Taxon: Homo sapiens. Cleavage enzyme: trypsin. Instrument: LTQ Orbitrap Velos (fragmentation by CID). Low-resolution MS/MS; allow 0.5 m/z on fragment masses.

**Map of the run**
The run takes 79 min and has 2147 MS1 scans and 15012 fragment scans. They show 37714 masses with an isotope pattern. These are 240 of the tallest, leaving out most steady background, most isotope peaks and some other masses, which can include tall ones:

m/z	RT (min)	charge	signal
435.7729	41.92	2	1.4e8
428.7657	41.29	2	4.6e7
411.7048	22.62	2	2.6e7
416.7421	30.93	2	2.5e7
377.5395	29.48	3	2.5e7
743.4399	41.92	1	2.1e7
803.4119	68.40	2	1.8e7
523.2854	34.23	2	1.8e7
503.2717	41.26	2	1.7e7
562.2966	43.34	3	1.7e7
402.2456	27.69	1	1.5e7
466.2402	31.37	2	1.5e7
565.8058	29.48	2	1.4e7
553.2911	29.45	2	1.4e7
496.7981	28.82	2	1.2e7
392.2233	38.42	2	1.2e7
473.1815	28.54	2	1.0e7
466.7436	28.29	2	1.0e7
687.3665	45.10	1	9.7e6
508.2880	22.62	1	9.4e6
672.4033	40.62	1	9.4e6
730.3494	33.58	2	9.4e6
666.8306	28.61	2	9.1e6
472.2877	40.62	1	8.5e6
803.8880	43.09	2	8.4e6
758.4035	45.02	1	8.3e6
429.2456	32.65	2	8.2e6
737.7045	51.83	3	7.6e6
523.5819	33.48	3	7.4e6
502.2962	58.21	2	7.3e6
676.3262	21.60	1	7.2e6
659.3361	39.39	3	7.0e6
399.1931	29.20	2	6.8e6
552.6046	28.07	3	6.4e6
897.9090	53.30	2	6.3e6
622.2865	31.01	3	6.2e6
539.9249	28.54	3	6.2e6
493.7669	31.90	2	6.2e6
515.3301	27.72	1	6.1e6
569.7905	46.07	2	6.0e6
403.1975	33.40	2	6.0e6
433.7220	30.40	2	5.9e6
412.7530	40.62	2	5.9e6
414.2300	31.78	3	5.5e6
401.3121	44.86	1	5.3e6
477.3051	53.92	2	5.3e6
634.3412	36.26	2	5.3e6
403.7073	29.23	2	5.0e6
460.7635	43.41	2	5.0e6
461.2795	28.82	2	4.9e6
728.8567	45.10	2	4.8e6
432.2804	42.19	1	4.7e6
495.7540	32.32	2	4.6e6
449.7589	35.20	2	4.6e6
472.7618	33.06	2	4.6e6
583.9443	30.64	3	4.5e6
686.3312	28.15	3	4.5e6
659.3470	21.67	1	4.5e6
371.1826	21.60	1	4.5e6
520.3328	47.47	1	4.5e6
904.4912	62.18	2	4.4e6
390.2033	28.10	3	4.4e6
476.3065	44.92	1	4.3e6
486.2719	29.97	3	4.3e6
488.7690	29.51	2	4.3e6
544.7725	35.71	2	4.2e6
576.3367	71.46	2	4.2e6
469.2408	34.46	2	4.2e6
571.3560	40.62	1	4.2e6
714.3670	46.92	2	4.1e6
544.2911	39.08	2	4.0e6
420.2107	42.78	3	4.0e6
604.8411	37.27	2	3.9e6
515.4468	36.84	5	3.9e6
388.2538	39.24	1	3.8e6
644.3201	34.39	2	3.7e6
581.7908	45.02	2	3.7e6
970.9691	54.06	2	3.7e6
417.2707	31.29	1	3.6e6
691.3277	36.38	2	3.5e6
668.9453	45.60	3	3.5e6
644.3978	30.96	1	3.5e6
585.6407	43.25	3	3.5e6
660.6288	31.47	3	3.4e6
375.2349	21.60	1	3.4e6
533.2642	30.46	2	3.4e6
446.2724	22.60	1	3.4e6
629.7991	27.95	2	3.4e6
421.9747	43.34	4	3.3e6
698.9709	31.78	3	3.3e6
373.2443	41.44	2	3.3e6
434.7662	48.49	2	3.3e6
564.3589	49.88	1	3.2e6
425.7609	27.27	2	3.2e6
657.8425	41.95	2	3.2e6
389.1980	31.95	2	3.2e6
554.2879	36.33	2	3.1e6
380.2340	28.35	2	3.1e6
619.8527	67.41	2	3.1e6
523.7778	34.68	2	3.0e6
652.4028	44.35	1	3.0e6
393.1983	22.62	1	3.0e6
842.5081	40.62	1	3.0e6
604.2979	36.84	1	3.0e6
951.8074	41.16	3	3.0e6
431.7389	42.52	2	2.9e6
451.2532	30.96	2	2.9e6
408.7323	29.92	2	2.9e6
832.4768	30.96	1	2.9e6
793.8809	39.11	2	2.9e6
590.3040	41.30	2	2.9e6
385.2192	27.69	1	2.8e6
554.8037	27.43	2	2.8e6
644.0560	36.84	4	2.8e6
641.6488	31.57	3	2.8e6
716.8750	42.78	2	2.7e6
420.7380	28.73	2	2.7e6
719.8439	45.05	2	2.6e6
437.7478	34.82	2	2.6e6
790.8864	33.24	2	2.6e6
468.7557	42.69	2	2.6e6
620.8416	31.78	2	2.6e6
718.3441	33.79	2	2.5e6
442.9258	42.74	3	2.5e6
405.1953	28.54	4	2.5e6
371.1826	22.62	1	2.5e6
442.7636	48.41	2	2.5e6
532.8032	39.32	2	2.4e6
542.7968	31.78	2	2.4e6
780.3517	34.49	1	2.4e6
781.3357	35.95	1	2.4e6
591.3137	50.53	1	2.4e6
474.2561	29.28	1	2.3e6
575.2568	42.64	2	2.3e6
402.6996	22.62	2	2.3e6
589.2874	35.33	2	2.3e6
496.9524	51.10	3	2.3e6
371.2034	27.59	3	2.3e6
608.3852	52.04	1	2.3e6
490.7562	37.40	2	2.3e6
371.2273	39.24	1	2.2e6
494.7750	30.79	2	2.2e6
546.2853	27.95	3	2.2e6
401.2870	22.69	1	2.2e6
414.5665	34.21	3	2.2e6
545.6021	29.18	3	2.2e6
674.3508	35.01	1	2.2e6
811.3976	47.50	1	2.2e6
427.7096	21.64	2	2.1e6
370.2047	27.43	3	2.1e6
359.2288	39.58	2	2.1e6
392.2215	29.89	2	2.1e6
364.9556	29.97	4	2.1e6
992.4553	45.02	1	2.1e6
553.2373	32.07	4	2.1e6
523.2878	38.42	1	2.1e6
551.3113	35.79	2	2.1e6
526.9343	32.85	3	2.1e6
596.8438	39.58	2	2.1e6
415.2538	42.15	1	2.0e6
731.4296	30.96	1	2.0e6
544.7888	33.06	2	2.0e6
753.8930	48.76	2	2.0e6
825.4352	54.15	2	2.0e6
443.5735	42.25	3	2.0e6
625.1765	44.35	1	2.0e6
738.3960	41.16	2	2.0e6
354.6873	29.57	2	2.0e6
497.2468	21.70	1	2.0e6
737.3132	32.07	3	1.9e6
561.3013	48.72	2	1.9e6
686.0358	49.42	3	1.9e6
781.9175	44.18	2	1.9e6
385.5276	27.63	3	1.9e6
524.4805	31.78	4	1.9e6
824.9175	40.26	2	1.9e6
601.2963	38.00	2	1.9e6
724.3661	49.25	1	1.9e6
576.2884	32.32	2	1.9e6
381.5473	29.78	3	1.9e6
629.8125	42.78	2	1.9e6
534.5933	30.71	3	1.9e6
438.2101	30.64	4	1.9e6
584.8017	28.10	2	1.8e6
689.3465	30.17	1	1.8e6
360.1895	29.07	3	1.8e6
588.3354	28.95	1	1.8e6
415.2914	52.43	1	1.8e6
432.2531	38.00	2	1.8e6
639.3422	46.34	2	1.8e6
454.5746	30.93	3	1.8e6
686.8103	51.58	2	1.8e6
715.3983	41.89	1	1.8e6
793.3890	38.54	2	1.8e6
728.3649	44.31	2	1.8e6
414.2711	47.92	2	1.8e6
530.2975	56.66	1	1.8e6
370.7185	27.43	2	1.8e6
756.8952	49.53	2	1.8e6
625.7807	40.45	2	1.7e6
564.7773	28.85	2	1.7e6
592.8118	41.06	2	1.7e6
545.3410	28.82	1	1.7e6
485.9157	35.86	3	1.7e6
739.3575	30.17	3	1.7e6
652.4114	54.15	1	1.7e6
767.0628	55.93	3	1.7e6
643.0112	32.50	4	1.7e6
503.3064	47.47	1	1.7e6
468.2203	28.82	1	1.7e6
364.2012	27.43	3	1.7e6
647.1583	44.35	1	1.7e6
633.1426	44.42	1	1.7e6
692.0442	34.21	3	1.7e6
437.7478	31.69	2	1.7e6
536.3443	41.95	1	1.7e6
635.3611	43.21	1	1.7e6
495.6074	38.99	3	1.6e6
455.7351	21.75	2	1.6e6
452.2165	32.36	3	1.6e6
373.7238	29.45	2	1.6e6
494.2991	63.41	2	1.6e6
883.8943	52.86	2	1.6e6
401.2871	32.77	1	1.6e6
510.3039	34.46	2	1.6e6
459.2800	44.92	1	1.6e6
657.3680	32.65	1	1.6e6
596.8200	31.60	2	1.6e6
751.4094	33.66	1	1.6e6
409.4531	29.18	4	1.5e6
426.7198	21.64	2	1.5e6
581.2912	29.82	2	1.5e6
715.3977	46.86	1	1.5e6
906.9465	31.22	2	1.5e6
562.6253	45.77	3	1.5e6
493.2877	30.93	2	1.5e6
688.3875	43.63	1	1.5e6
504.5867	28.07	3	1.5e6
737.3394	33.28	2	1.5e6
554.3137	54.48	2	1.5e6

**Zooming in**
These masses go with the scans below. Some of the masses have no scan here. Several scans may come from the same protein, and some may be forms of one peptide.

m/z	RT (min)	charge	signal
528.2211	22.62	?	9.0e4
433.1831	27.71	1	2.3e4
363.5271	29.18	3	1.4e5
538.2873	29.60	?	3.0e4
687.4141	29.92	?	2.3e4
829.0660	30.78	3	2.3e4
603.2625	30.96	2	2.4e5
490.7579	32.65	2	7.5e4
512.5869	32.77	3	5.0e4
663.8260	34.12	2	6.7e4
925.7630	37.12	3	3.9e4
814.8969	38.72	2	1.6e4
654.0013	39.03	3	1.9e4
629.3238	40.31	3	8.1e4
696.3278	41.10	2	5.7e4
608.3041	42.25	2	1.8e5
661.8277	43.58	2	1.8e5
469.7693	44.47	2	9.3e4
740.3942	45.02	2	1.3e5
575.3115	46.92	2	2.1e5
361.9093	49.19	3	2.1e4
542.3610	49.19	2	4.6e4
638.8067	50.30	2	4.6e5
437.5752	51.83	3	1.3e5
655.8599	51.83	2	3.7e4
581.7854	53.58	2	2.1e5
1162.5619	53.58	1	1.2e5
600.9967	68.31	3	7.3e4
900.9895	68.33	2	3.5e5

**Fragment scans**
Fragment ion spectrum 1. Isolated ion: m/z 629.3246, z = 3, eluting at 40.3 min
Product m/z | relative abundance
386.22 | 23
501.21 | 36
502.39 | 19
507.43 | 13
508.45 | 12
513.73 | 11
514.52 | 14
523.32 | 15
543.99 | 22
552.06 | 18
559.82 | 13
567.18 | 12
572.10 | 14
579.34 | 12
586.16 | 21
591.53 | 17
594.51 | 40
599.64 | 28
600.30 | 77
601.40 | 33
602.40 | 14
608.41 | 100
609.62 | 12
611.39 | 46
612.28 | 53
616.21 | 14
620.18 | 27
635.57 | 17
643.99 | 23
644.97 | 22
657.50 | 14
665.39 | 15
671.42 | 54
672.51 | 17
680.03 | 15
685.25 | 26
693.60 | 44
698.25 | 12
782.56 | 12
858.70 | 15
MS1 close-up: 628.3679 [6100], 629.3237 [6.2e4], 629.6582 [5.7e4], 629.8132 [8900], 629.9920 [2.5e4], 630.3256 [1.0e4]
Best candidate: SVRQNLAEM(+15.99)GLAVDPNR (0.90)
Source protein: Nucleolar protein 16 (NOP16, Q9Y3C1)
Labelled peaks:
386.22	y3
501.21	y4
600.30	y5
671.42	y6
698.25	b6
523.32	b9 2+
552.06	b10 2+
608.41	b11 2+
643.99	b12 2+
693.60	b13 2+
594.51	y11 2+ or y16-H2O 3+
601.40	y5 M+1
672.51	y6 M+1

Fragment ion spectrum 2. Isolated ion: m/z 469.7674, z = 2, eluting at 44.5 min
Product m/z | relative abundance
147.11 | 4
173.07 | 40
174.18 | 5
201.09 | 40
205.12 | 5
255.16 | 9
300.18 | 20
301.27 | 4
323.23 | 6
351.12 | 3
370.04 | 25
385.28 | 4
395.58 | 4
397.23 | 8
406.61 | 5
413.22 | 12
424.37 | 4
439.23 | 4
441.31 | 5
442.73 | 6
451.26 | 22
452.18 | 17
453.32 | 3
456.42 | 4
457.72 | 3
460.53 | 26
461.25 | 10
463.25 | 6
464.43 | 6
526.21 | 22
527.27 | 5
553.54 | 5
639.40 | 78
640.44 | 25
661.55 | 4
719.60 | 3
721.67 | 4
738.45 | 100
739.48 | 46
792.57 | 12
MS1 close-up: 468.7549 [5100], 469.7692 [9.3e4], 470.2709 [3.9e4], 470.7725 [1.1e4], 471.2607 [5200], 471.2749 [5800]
Best candidate: AEVLEHLK (0.98)
Source protein: Structural maintenance of chromosomes protein 1B (SMC1B, Q8NDV3)
Labelled peaks:
147.11	y1
397.23	y3
526.21	y4
639.40	y5
738.45	y6
370.04	y6 2+
201.09	b2
300.18	b3
413.22	b4
792.57	b7
173.07	a2
385.28	a4
460.53	p-H2O 2+
527.27	y4 M+1
640.44	y5 M+1
739.48	y6 M+1

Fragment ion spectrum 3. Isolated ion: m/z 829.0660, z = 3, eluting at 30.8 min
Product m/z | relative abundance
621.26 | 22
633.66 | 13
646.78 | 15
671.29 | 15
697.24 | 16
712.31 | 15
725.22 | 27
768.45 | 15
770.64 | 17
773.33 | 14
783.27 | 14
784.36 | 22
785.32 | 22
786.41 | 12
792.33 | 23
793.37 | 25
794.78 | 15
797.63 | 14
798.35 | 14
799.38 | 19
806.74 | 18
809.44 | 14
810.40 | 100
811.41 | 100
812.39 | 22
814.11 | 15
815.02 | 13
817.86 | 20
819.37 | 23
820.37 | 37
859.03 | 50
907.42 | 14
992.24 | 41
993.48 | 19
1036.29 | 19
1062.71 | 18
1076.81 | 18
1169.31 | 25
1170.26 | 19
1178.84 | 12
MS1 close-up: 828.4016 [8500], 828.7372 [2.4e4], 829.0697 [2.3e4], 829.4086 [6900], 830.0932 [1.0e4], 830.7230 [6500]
Best candidate: unassigned

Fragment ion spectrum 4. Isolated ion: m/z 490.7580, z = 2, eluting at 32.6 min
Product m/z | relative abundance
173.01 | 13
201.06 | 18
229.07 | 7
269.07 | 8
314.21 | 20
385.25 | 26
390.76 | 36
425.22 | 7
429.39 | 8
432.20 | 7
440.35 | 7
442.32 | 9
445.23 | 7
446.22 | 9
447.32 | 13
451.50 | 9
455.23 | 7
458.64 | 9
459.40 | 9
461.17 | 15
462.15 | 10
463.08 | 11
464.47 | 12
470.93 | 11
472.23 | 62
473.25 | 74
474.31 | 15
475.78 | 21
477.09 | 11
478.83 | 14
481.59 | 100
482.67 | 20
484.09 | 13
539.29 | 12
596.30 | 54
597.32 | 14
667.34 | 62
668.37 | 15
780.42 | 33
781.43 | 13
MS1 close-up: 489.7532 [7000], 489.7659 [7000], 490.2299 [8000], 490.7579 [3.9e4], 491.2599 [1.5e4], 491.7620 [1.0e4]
Best candidate: SLIAGSAM(+15.99)SK (0.99)
Source protein: Cancer/testis antigen family 45 member A2 (CT45A2, Q5DJT8) (or a close relative)
Labelled peaks:
539.29	y5
596.30	y6
667.34	y7
780.42	y8
390.76	y8 2+
447.32	y9 2+
201.06	b2
314.21	b3
385.25	b4
442.32	b5
425.22	b5-NH3
481.59	p-H2O 2+
597.32	y6 M+1
668.37	y7 M+1
781.43	y8 M+1

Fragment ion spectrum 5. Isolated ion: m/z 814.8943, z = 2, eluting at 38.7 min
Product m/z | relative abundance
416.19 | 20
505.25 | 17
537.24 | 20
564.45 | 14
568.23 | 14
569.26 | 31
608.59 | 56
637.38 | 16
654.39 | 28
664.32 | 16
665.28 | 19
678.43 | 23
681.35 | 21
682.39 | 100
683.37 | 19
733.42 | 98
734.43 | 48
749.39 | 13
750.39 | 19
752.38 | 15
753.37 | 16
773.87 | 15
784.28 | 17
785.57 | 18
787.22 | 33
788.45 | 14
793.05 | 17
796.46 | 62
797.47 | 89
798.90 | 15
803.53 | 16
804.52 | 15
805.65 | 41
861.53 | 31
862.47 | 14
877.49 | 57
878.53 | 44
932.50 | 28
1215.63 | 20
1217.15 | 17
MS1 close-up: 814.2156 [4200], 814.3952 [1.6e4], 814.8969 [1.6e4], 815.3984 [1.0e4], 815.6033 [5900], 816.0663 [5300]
Best candidate: not identified

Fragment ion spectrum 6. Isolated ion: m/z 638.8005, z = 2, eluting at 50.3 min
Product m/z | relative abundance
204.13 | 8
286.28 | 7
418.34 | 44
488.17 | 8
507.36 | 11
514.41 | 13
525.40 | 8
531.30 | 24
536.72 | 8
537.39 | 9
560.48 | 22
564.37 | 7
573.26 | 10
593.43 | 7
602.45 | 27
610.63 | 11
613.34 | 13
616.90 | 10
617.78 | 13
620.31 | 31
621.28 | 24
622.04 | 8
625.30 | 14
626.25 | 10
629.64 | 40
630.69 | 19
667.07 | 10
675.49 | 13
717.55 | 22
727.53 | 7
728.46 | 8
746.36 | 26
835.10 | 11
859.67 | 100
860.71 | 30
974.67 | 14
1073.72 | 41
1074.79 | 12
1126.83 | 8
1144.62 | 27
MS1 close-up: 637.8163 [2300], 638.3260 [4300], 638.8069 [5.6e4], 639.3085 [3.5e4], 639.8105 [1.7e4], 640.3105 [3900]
Best candidate: LAPDYDALDVAN (0.99)
Source protein: Large ribosomal subunit protein uL23 (RPL23A, P62750)
Labelled peaks:
204.13	y2
418.34	y4
602.45	y6
717.55	y7
560.48	b5
675.49	b6
859.67	b8
974.67	b9
1073.72	b10
1144.62	b11
286.28	y3-NH3
514.41	y5-NH3
728.46	b7-H2O
629.64	p-H2O 2+
860.71	b8 M+1
1074.79	b10 M+1

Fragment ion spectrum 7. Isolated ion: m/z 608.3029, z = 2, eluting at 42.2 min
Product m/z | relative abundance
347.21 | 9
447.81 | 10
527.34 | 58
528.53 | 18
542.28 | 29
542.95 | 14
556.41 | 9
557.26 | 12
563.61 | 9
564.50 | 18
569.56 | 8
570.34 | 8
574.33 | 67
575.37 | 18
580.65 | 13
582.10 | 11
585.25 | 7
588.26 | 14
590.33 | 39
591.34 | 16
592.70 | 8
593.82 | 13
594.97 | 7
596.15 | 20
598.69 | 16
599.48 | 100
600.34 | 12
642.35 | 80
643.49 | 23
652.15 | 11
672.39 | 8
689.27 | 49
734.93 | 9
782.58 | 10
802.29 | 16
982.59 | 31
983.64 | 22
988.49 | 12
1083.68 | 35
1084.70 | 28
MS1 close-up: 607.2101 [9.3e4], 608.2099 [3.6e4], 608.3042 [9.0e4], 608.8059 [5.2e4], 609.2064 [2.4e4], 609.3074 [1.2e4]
Best candidate: KVWLDPNETN (0.99)
Source protein: Large ribosomal subunit protein eL19 (RPL19, P84098)
Labelled peaks:
574.33	y5
689.27	y6
802.29	y7
988.49	y8
527.34	b4
642.35	b5
982.59	b8
1083.68	b9
557.26	y5-NH3
599.48	p-H2O 2+
528.53	b4 M+1
575.37	y5 M+1
643.49	b5 M+1
983.64	b8 M+1
1084.70	b9 M+1

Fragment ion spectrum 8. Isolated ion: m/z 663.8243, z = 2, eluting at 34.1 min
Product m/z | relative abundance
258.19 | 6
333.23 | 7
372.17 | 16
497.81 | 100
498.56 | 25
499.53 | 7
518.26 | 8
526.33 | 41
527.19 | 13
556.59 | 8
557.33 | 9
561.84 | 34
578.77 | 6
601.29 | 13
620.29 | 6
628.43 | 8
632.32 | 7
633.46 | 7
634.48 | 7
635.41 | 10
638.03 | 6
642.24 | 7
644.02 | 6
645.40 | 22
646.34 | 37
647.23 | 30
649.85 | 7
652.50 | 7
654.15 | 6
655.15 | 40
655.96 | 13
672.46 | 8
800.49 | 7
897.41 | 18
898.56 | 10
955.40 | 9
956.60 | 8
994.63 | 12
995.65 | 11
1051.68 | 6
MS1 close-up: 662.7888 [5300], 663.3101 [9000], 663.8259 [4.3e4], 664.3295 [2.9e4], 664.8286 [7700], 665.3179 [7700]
Best candidate: GFAGPPGADGQPGAK (0.99)
Source protein: Collagen alpha-1(I) chain (COL1A1, P02452) (or a close relative)
Labelled peaks:
372.17	y4
557.33	y6
672.46	y7
800.49	y9
897.41	y10
994.63	y11
497.81	y11 2+
1051.68	y12
526.33	y12 2+
561.84	y13 2+
635.41	y14 2+
333.23	b4
955.40	b11
655.15	p-H2O 2+
898.56	y10 M+1

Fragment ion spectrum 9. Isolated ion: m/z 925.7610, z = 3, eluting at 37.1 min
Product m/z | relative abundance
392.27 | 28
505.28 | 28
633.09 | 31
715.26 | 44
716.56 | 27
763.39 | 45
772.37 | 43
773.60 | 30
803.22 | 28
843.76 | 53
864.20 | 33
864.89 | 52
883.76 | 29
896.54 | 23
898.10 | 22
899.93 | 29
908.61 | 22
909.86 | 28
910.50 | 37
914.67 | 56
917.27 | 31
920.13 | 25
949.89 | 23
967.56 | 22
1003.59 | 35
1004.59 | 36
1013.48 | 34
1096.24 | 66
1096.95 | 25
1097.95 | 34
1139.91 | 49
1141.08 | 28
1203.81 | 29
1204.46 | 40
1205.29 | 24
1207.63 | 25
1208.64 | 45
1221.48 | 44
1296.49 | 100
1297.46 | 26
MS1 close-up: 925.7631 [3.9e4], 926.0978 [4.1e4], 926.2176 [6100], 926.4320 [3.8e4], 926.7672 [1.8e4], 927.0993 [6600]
Best candidate: unassigned

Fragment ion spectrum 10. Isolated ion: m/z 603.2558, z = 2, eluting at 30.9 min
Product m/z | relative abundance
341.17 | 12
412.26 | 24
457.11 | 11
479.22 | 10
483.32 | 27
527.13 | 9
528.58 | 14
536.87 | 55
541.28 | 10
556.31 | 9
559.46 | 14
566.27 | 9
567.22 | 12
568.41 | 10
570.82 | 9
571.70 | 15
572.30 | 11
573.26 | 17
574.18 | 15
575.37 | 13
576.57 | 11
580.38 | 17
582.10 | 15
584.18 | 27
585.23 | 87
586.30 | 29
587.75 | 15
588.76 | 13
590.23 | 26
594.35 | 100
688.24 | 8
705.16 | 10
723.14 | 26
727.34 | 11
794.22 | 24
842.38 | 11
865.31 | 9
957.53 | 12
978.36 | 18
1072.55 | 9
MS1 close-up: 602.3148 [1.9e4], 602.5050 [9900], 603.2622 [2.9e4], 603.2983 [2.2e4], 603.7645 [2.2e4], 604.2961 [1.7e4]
Best candidate: VKLAADEDDDD (0.99)
Source protein: Nucleophosmin (NPM1, P06748)
Labelled peaks:
723.14	y6
794.22	y7
865.31	y8
978.36	y9
341.17	b3
412.26	b4
483.32	b5
727.34	b7
842.38	b8
957.53	b9
1072.55	b10
536.87	b10 2+
705.16	y6-H2O
580.38	b6-H2O
479.22	y4 or b9 2+
594.35	p-H2O 2+

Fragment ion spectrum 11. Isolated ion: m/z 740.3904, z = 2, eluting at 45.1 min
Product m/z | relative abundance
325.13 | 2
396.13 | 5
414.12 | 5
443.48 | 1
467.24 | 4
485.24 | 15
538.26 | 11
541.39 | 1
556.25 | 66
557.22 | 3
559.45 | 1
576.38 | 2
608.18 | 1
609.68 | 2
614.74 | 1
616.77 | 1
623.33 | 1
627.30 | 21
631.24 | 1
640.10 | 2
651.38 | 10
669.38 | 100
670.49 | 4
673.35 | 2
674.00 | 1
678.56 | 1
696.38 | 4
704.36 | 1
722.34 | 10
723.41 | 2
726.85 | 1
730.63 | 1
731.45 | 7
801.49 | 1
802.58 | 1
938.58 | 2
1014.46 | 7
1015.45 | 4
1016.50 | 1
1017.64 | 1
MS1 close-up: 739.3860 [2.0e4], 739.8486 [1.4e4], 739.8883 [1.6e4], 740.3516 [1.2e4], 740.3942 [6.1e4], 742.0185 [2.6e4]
Best candidate: none found

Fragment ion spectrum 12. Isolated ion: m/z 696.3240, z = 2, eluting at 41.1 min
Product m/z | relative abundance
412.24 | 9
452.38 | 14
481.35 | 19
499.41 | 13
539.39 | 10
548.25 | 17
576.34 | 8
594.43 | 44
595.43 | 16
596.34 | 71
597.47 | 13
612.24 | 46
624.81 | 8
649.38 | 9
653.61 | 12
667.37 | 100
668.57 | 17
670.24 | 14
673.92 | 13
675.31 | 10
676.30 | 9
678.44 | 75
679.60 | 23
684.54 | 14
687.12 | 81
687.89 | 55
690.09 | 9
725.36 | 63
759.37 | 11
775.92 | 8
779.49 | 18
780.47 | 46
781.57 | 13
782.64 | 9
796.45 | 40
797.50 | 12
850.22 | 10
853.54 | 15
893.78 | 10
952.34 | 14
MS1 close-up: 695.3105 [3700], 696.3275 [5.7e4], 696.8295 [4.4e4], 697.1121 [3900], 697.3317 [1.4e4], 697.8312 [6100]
Against scan 4, the neutral mass is about 411.13 Da heavier. Recurring here: scan 4's y5, y6, y7 and y8. Moved by the same mass: scan 4's b2 to 612.24 (b7 here), b3 to 725.36 (b8 here), b4 to 796.45 (b9 here), b5 to 853.54 (b10 here).
Best candidate: (-17.03)-QGAGDSLIAGSAM(+15.99)SK (0.99)
Source protein: Cancer/testis antigen family 45 member A2 (CT45A2, Q5DJT8) (or a close relative)
Labelled peaks:
452.38	y4
539.39	y5
596.34	y6
667.37	y7
780.47	y8
412.24	b5
612.24	b7
725.36	b8
796.45	b9
853.54	b10
649.38	y7-H2O
779.49	b9-NH3
687.12	p-H2O 2+
597.47	y6 M+1
781.57	y8 M+1
797.50	b9 M+1

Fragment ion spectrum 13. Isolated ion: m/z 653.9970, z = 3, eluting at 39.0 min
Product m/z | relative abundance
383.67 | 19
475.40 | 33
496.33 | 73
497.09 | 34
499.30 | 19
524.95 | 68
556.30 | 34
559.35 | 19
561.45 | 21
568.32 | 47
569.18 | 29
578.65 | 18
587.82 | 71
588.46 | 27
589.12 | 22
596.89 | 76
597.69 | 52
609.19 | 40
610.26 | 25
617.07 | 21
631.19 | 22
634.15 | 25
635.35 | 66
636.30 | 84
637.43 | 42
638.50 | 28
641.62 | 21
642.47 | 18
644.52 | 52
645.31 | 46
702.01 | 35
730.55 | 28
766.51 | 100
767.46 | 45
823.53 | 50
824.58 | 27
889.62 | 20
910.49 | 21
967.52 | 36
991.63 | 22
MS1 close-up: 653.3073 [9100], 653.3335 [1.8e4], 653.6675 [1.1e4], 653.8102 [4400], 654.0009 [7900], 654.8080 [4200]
Best candidate: none found

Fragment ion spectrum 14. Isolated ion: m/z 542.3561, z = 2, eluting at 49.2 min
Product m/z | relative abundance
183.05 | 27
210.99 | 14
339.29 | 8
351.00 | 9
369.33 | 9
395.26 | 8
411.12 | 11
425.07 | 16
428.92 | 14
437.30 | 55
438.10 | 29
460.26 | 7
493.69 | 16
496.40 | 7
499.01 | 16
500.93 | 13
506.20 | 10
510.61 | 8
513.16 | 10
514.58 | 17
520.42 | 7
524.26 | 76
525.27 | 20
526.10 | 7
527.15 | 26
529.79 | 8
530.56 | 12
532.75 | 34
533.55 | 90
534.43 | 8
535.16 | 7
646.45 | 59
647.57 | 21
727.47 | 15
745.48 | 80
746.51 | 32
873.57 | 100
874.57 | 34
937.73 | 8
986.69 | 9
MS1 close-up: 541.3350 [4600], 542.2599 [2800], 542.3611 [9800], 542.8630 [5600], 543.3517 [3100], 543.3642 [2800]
Best candidate: PIKVTLATLK (0.99)
Source protein: Nucleophosmin (NPM1, P06748)
Labelled peaks:
646.45	y6
745.48	y7
873.57	y8
437.30	y8 2+
986.69	y9
210.99	b2
339.29	b3
937.73	b9
727.47	y7-H2O
460.26	b9-H2O 2+
183.05	a2
533.55	p-H2O 2+
647.57	y6 M+1
746.51	y7 M+1
874.57	y8 M+1

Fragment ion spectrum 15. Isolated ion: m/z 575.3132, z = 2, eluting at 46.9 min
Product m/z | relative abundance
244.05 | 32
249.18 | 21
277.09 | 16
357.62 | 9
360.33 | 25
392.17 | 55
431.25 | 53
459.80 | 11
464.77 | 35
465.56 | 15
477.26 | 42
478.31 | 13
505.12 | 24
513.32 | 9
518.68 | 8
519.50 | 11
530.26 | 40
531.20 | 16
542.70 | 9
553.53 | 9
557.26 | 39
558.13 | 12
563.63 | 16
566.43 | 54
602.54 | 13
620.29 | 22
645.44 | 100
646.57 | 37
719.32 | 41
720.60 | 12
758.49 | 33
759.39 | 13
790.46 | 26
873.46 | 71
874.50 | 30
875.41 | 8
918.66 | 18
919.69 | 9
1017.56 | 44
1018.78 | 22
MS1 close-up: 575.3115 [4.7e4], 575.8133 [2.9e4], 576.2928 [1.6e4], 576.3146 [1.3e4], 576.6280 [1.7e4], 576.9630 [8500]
Best candidate: LYDIDVAKVN (0.99)
Source protein: Large ribosomal subunit protein uL23 (RPL23A, P62750)
Labelled peaks:
360.33	y3
431.25	y4
530.26	y5
645.44	y6
758.49	y7
873.46	y8
518.68	y9 2+
277.09	b2
392.17	b3
505.12	b4
620.29	b5
719.32	b6
790.46	b7
918.66	b8
459.80	b8 2+
1017.56	b9
513.32	y5-NH3
249.18	a2
477.26	a4
566.43	p-H2O 2+
531.20	y5 M+1
646.57	y6 M+1
759.39	y7 M+1
874.50	y8 M+1
919.69	b8 M+1

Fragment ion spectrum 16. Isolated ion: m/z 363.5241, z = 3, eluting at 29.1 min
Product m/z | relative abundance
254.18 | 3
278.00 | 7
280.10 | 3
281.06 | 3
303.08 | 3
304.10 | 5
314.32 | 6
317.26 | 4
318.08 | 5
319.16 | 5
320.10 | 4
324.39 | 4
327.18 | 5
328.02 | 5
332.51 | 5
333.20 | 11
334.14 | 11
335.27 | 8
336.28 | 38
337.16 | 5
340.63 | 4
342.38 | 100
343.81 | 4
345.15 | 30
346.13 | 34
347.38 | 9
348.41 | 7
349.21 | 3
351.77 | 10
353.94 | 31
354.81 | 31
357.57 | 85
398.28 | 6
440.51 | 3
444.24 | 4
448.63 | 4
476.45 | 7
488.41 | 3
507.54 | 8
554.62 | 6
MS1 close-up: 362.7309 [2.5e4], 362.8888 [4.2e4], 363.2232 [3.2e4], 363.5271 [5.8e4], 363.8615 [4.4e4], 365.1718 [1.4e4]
Best candidate: unidentified

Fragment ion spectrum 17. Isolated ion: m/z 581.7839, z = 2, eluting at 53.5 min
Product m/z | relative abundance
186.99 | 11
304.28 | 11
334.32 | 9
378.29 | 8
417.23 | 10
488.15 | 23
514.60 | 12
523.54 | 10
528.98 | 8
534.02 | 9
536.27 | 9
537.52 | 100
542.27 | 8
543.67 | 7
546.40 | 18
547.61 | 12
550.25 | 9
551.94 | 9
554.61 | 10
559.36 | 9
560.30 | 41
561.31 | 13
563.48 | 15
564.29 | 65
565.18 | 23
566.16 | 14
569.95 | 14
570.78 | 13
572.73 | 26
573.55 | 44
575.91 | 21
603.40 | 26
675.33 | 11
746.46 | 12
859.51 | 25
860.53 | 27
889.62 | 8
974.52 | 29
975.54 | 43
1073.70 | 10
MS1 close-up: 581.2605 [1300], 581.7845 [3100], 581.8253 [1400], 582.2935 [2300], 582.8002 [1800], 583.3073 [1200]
Against scan 6, this peptide measures about 114.03 Da lighter. The peaks in common include scan 6's b5, b6, b8, b9 and b10. Shifted by that mass: scan 6's y4 to 304.28 (y3 here), y7 to 603.40 (y6 here).
Best candidate: LAPDYDALDVA (0.99)
Source protein: Large ribosomal subunit protein uL23 (RPL23A, P62750)
Labelled peaks:
304.28	y3
417.23	y4
603.40	y6
560.30	b5
675.33	b6
746.46	b7
859.51	b8
974.52	b9
1073.70	b10
542.27	b5-H2O
572.73	p-H2O 2+
561.31	b5 M+1

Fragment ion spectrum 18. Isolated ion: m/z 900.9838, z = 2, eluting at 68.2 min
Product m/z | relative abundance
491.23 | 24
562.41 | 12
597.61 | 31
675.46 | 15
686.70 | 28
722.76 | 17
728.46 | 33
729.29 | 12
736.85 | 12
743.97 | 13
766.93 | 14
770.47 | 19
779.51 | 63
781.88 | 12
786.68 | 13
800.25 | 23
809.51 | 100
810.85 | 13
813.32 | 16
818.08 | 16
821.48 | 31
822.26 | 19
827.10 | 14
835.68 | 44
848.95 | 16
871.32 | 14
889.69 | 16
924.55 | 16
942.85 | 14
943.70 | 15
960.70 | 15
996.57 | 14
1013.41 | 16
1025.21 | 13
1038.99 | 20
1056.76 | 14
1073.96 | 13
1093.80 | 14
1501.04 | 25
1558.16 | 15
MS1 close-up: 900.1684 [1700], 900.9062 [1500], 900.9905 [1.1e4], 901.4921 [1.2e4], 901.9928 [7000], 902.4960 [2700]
Best candidate: LAPDYDALDVANKIGII (0.90)
Source protein: Large ribosomal subunit protein uL23 (RPL23A, P62750)
Labelled peaks:
942.85	y9
675.46	b6
800.25	y15-H2O 2+
728.46	y7 or b7-H2O
835.68	b16 2+ or y16-H2O 2+

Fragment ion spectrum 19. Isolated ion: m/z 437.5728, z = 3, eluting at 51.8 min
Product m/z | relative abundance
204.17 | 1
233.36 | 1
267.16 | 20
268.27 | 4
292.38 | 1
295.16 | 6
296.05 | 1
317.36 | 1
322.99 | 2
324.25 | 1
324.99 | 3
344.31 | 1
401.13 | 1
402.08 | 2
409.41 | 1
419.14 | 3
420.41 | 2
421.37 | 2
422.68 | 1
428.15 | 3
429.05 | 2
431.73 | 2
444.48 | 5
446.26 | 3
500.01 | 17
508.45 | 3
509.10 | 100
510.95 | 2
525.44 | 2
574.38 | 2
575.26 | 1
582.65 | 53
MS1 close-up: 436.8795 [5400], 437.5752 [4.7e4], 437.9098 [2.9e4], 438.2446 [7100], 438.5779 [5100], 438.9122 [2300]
Best candidate: FFESIIKEAAR (0.99)
Source protein: Cancer/testis antigen family 45 member A2 (CT45A2, Q5DJT8) (or a close relative)
Labelled peaks:
446.26	y4
444.48	y8 2+
509.10	y9 2+
582.65	y10 2+
295.16	b2
428.15	y4-H2O
500.01	y9-H2O 2+
267.16	a2

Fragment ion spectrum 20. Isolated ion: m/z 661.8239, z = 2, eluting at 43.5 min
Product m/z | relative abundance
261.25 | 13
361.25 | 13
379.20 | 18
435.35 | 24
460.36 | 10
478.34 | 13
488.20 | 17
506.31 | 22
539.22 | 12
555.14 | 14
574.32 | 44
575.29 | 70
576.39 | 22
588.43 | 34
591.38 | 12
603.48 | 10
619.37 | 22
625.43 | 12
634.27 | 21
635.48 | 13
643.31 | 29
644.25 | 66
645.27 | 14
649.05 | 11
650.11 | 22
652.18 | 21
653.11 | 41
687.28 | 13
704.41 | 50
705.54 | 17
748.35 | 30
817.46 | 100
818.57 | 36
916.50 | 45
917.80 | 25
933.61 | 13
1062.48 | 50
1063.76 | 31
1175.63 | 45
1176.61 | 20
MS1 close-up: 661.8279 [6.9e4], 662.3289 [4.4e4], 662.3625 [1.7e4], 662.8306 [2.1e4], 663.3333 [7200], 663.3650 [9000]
Best candidate: ADGYVLEGKELE (0.99)
Source protein: Small ribosomal subunit protein eS8 (RPS8, P62241)
Labelled peaks:
261.25	y2
575.29	y5
704.41	y6
817.46	y7
916.50	y8
506.31	b5
619.37	b6
748.35	b7
933.61	b9
1062.48	b10
1175.63	b11
588.43	b11 2+
687.28	y6-NH3
488.20	b5-H2O
379.20	a4
478.34	a5
591.38	a6
653.11	p-H2O 2+
576.39	y5 M+1
705.54	y6 M+1
818.57	y7 M+1
1176.61	b11 M+1

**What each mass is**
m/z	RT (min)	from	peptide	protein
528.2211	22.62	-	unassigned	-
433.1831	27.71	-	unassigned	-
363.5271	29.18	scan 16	unassigned	-
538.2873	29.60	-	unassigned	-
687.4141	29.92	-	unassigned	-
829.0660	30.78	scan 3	unassigned	-
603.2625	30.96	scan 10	VKLAADEDDDD	NPM1
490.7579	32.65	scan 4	SLIAGSAM(+15.99)SK	CT45A2 (or a close relative)
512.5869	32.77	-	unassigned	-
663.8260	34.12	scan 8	GFAGPPGADGQPGAK	COL1A1 (or a close relative)
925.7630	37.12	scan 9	unassigned	-
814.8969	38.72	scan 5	unassigned	-
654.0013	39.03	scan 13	unassigned	-
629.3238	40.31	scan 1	SVRQNLAEM(+15.99)GLAVDPNR	NOP16
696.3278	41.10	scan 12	(-17.03)-QGAGDSLIAGSAM(+15.99)SK	CT45A2 (or a close relative)
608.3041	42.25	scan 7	KVWLDPNETN	RPL19
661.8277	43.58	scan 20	ADGYVLEGKELE	RPS8
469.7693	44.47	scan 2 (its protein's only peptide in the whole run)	AEVLEHLK	SMC1B (rests on one peptide)
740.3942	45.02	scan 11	unassigned	-
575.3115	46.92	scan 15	LYDIDVAKVN	RPL23A
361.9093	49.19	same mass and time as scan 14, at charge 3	PIKVTLATLK	NPM1
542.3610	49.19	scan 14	PIKVTLATLK	NPM1
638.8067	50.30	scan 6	LAPDYDALDVAN	RPL23A
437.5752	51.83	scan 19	FFESIIKEAAR	CT45A2 (or a close relative)
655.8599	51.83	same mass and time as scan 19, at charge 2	FFESIIKEAAR	CT45A2 (or a close relative)
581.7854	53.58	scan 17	LAPDYDALDVA	RPL23A
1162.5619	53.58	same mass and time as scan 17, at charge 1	LAPDYDALDVA	RPL23A
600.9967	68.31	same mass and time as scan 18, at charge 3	LAPDYDALDVANKIGII	RPL23A
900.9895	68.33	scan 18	LAPDYDALDVANKIGII	RPL23A

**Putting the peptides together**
- Scans 4, 12 and 19: 3 peptides of Cancer/testis antigen family 45 member A2 (CT45A2, Q5DJT8). These scans cover residues 40-54 and 161-171 of its 189 residues. Each could also come from a close relative.
- Scans 6, 15, 17 and 18: 4 peptides of Large ribosomal subunit protein uL23 (RPL23A, P62750). These scans cover residues 116-125 and 140-156 of its 156 residues.
- Scans 10 and 14: 2 peptides of Nucleophosmin (NPM1, P06748). These scans cover residues 71-80 and 156-166 of its 294 residues.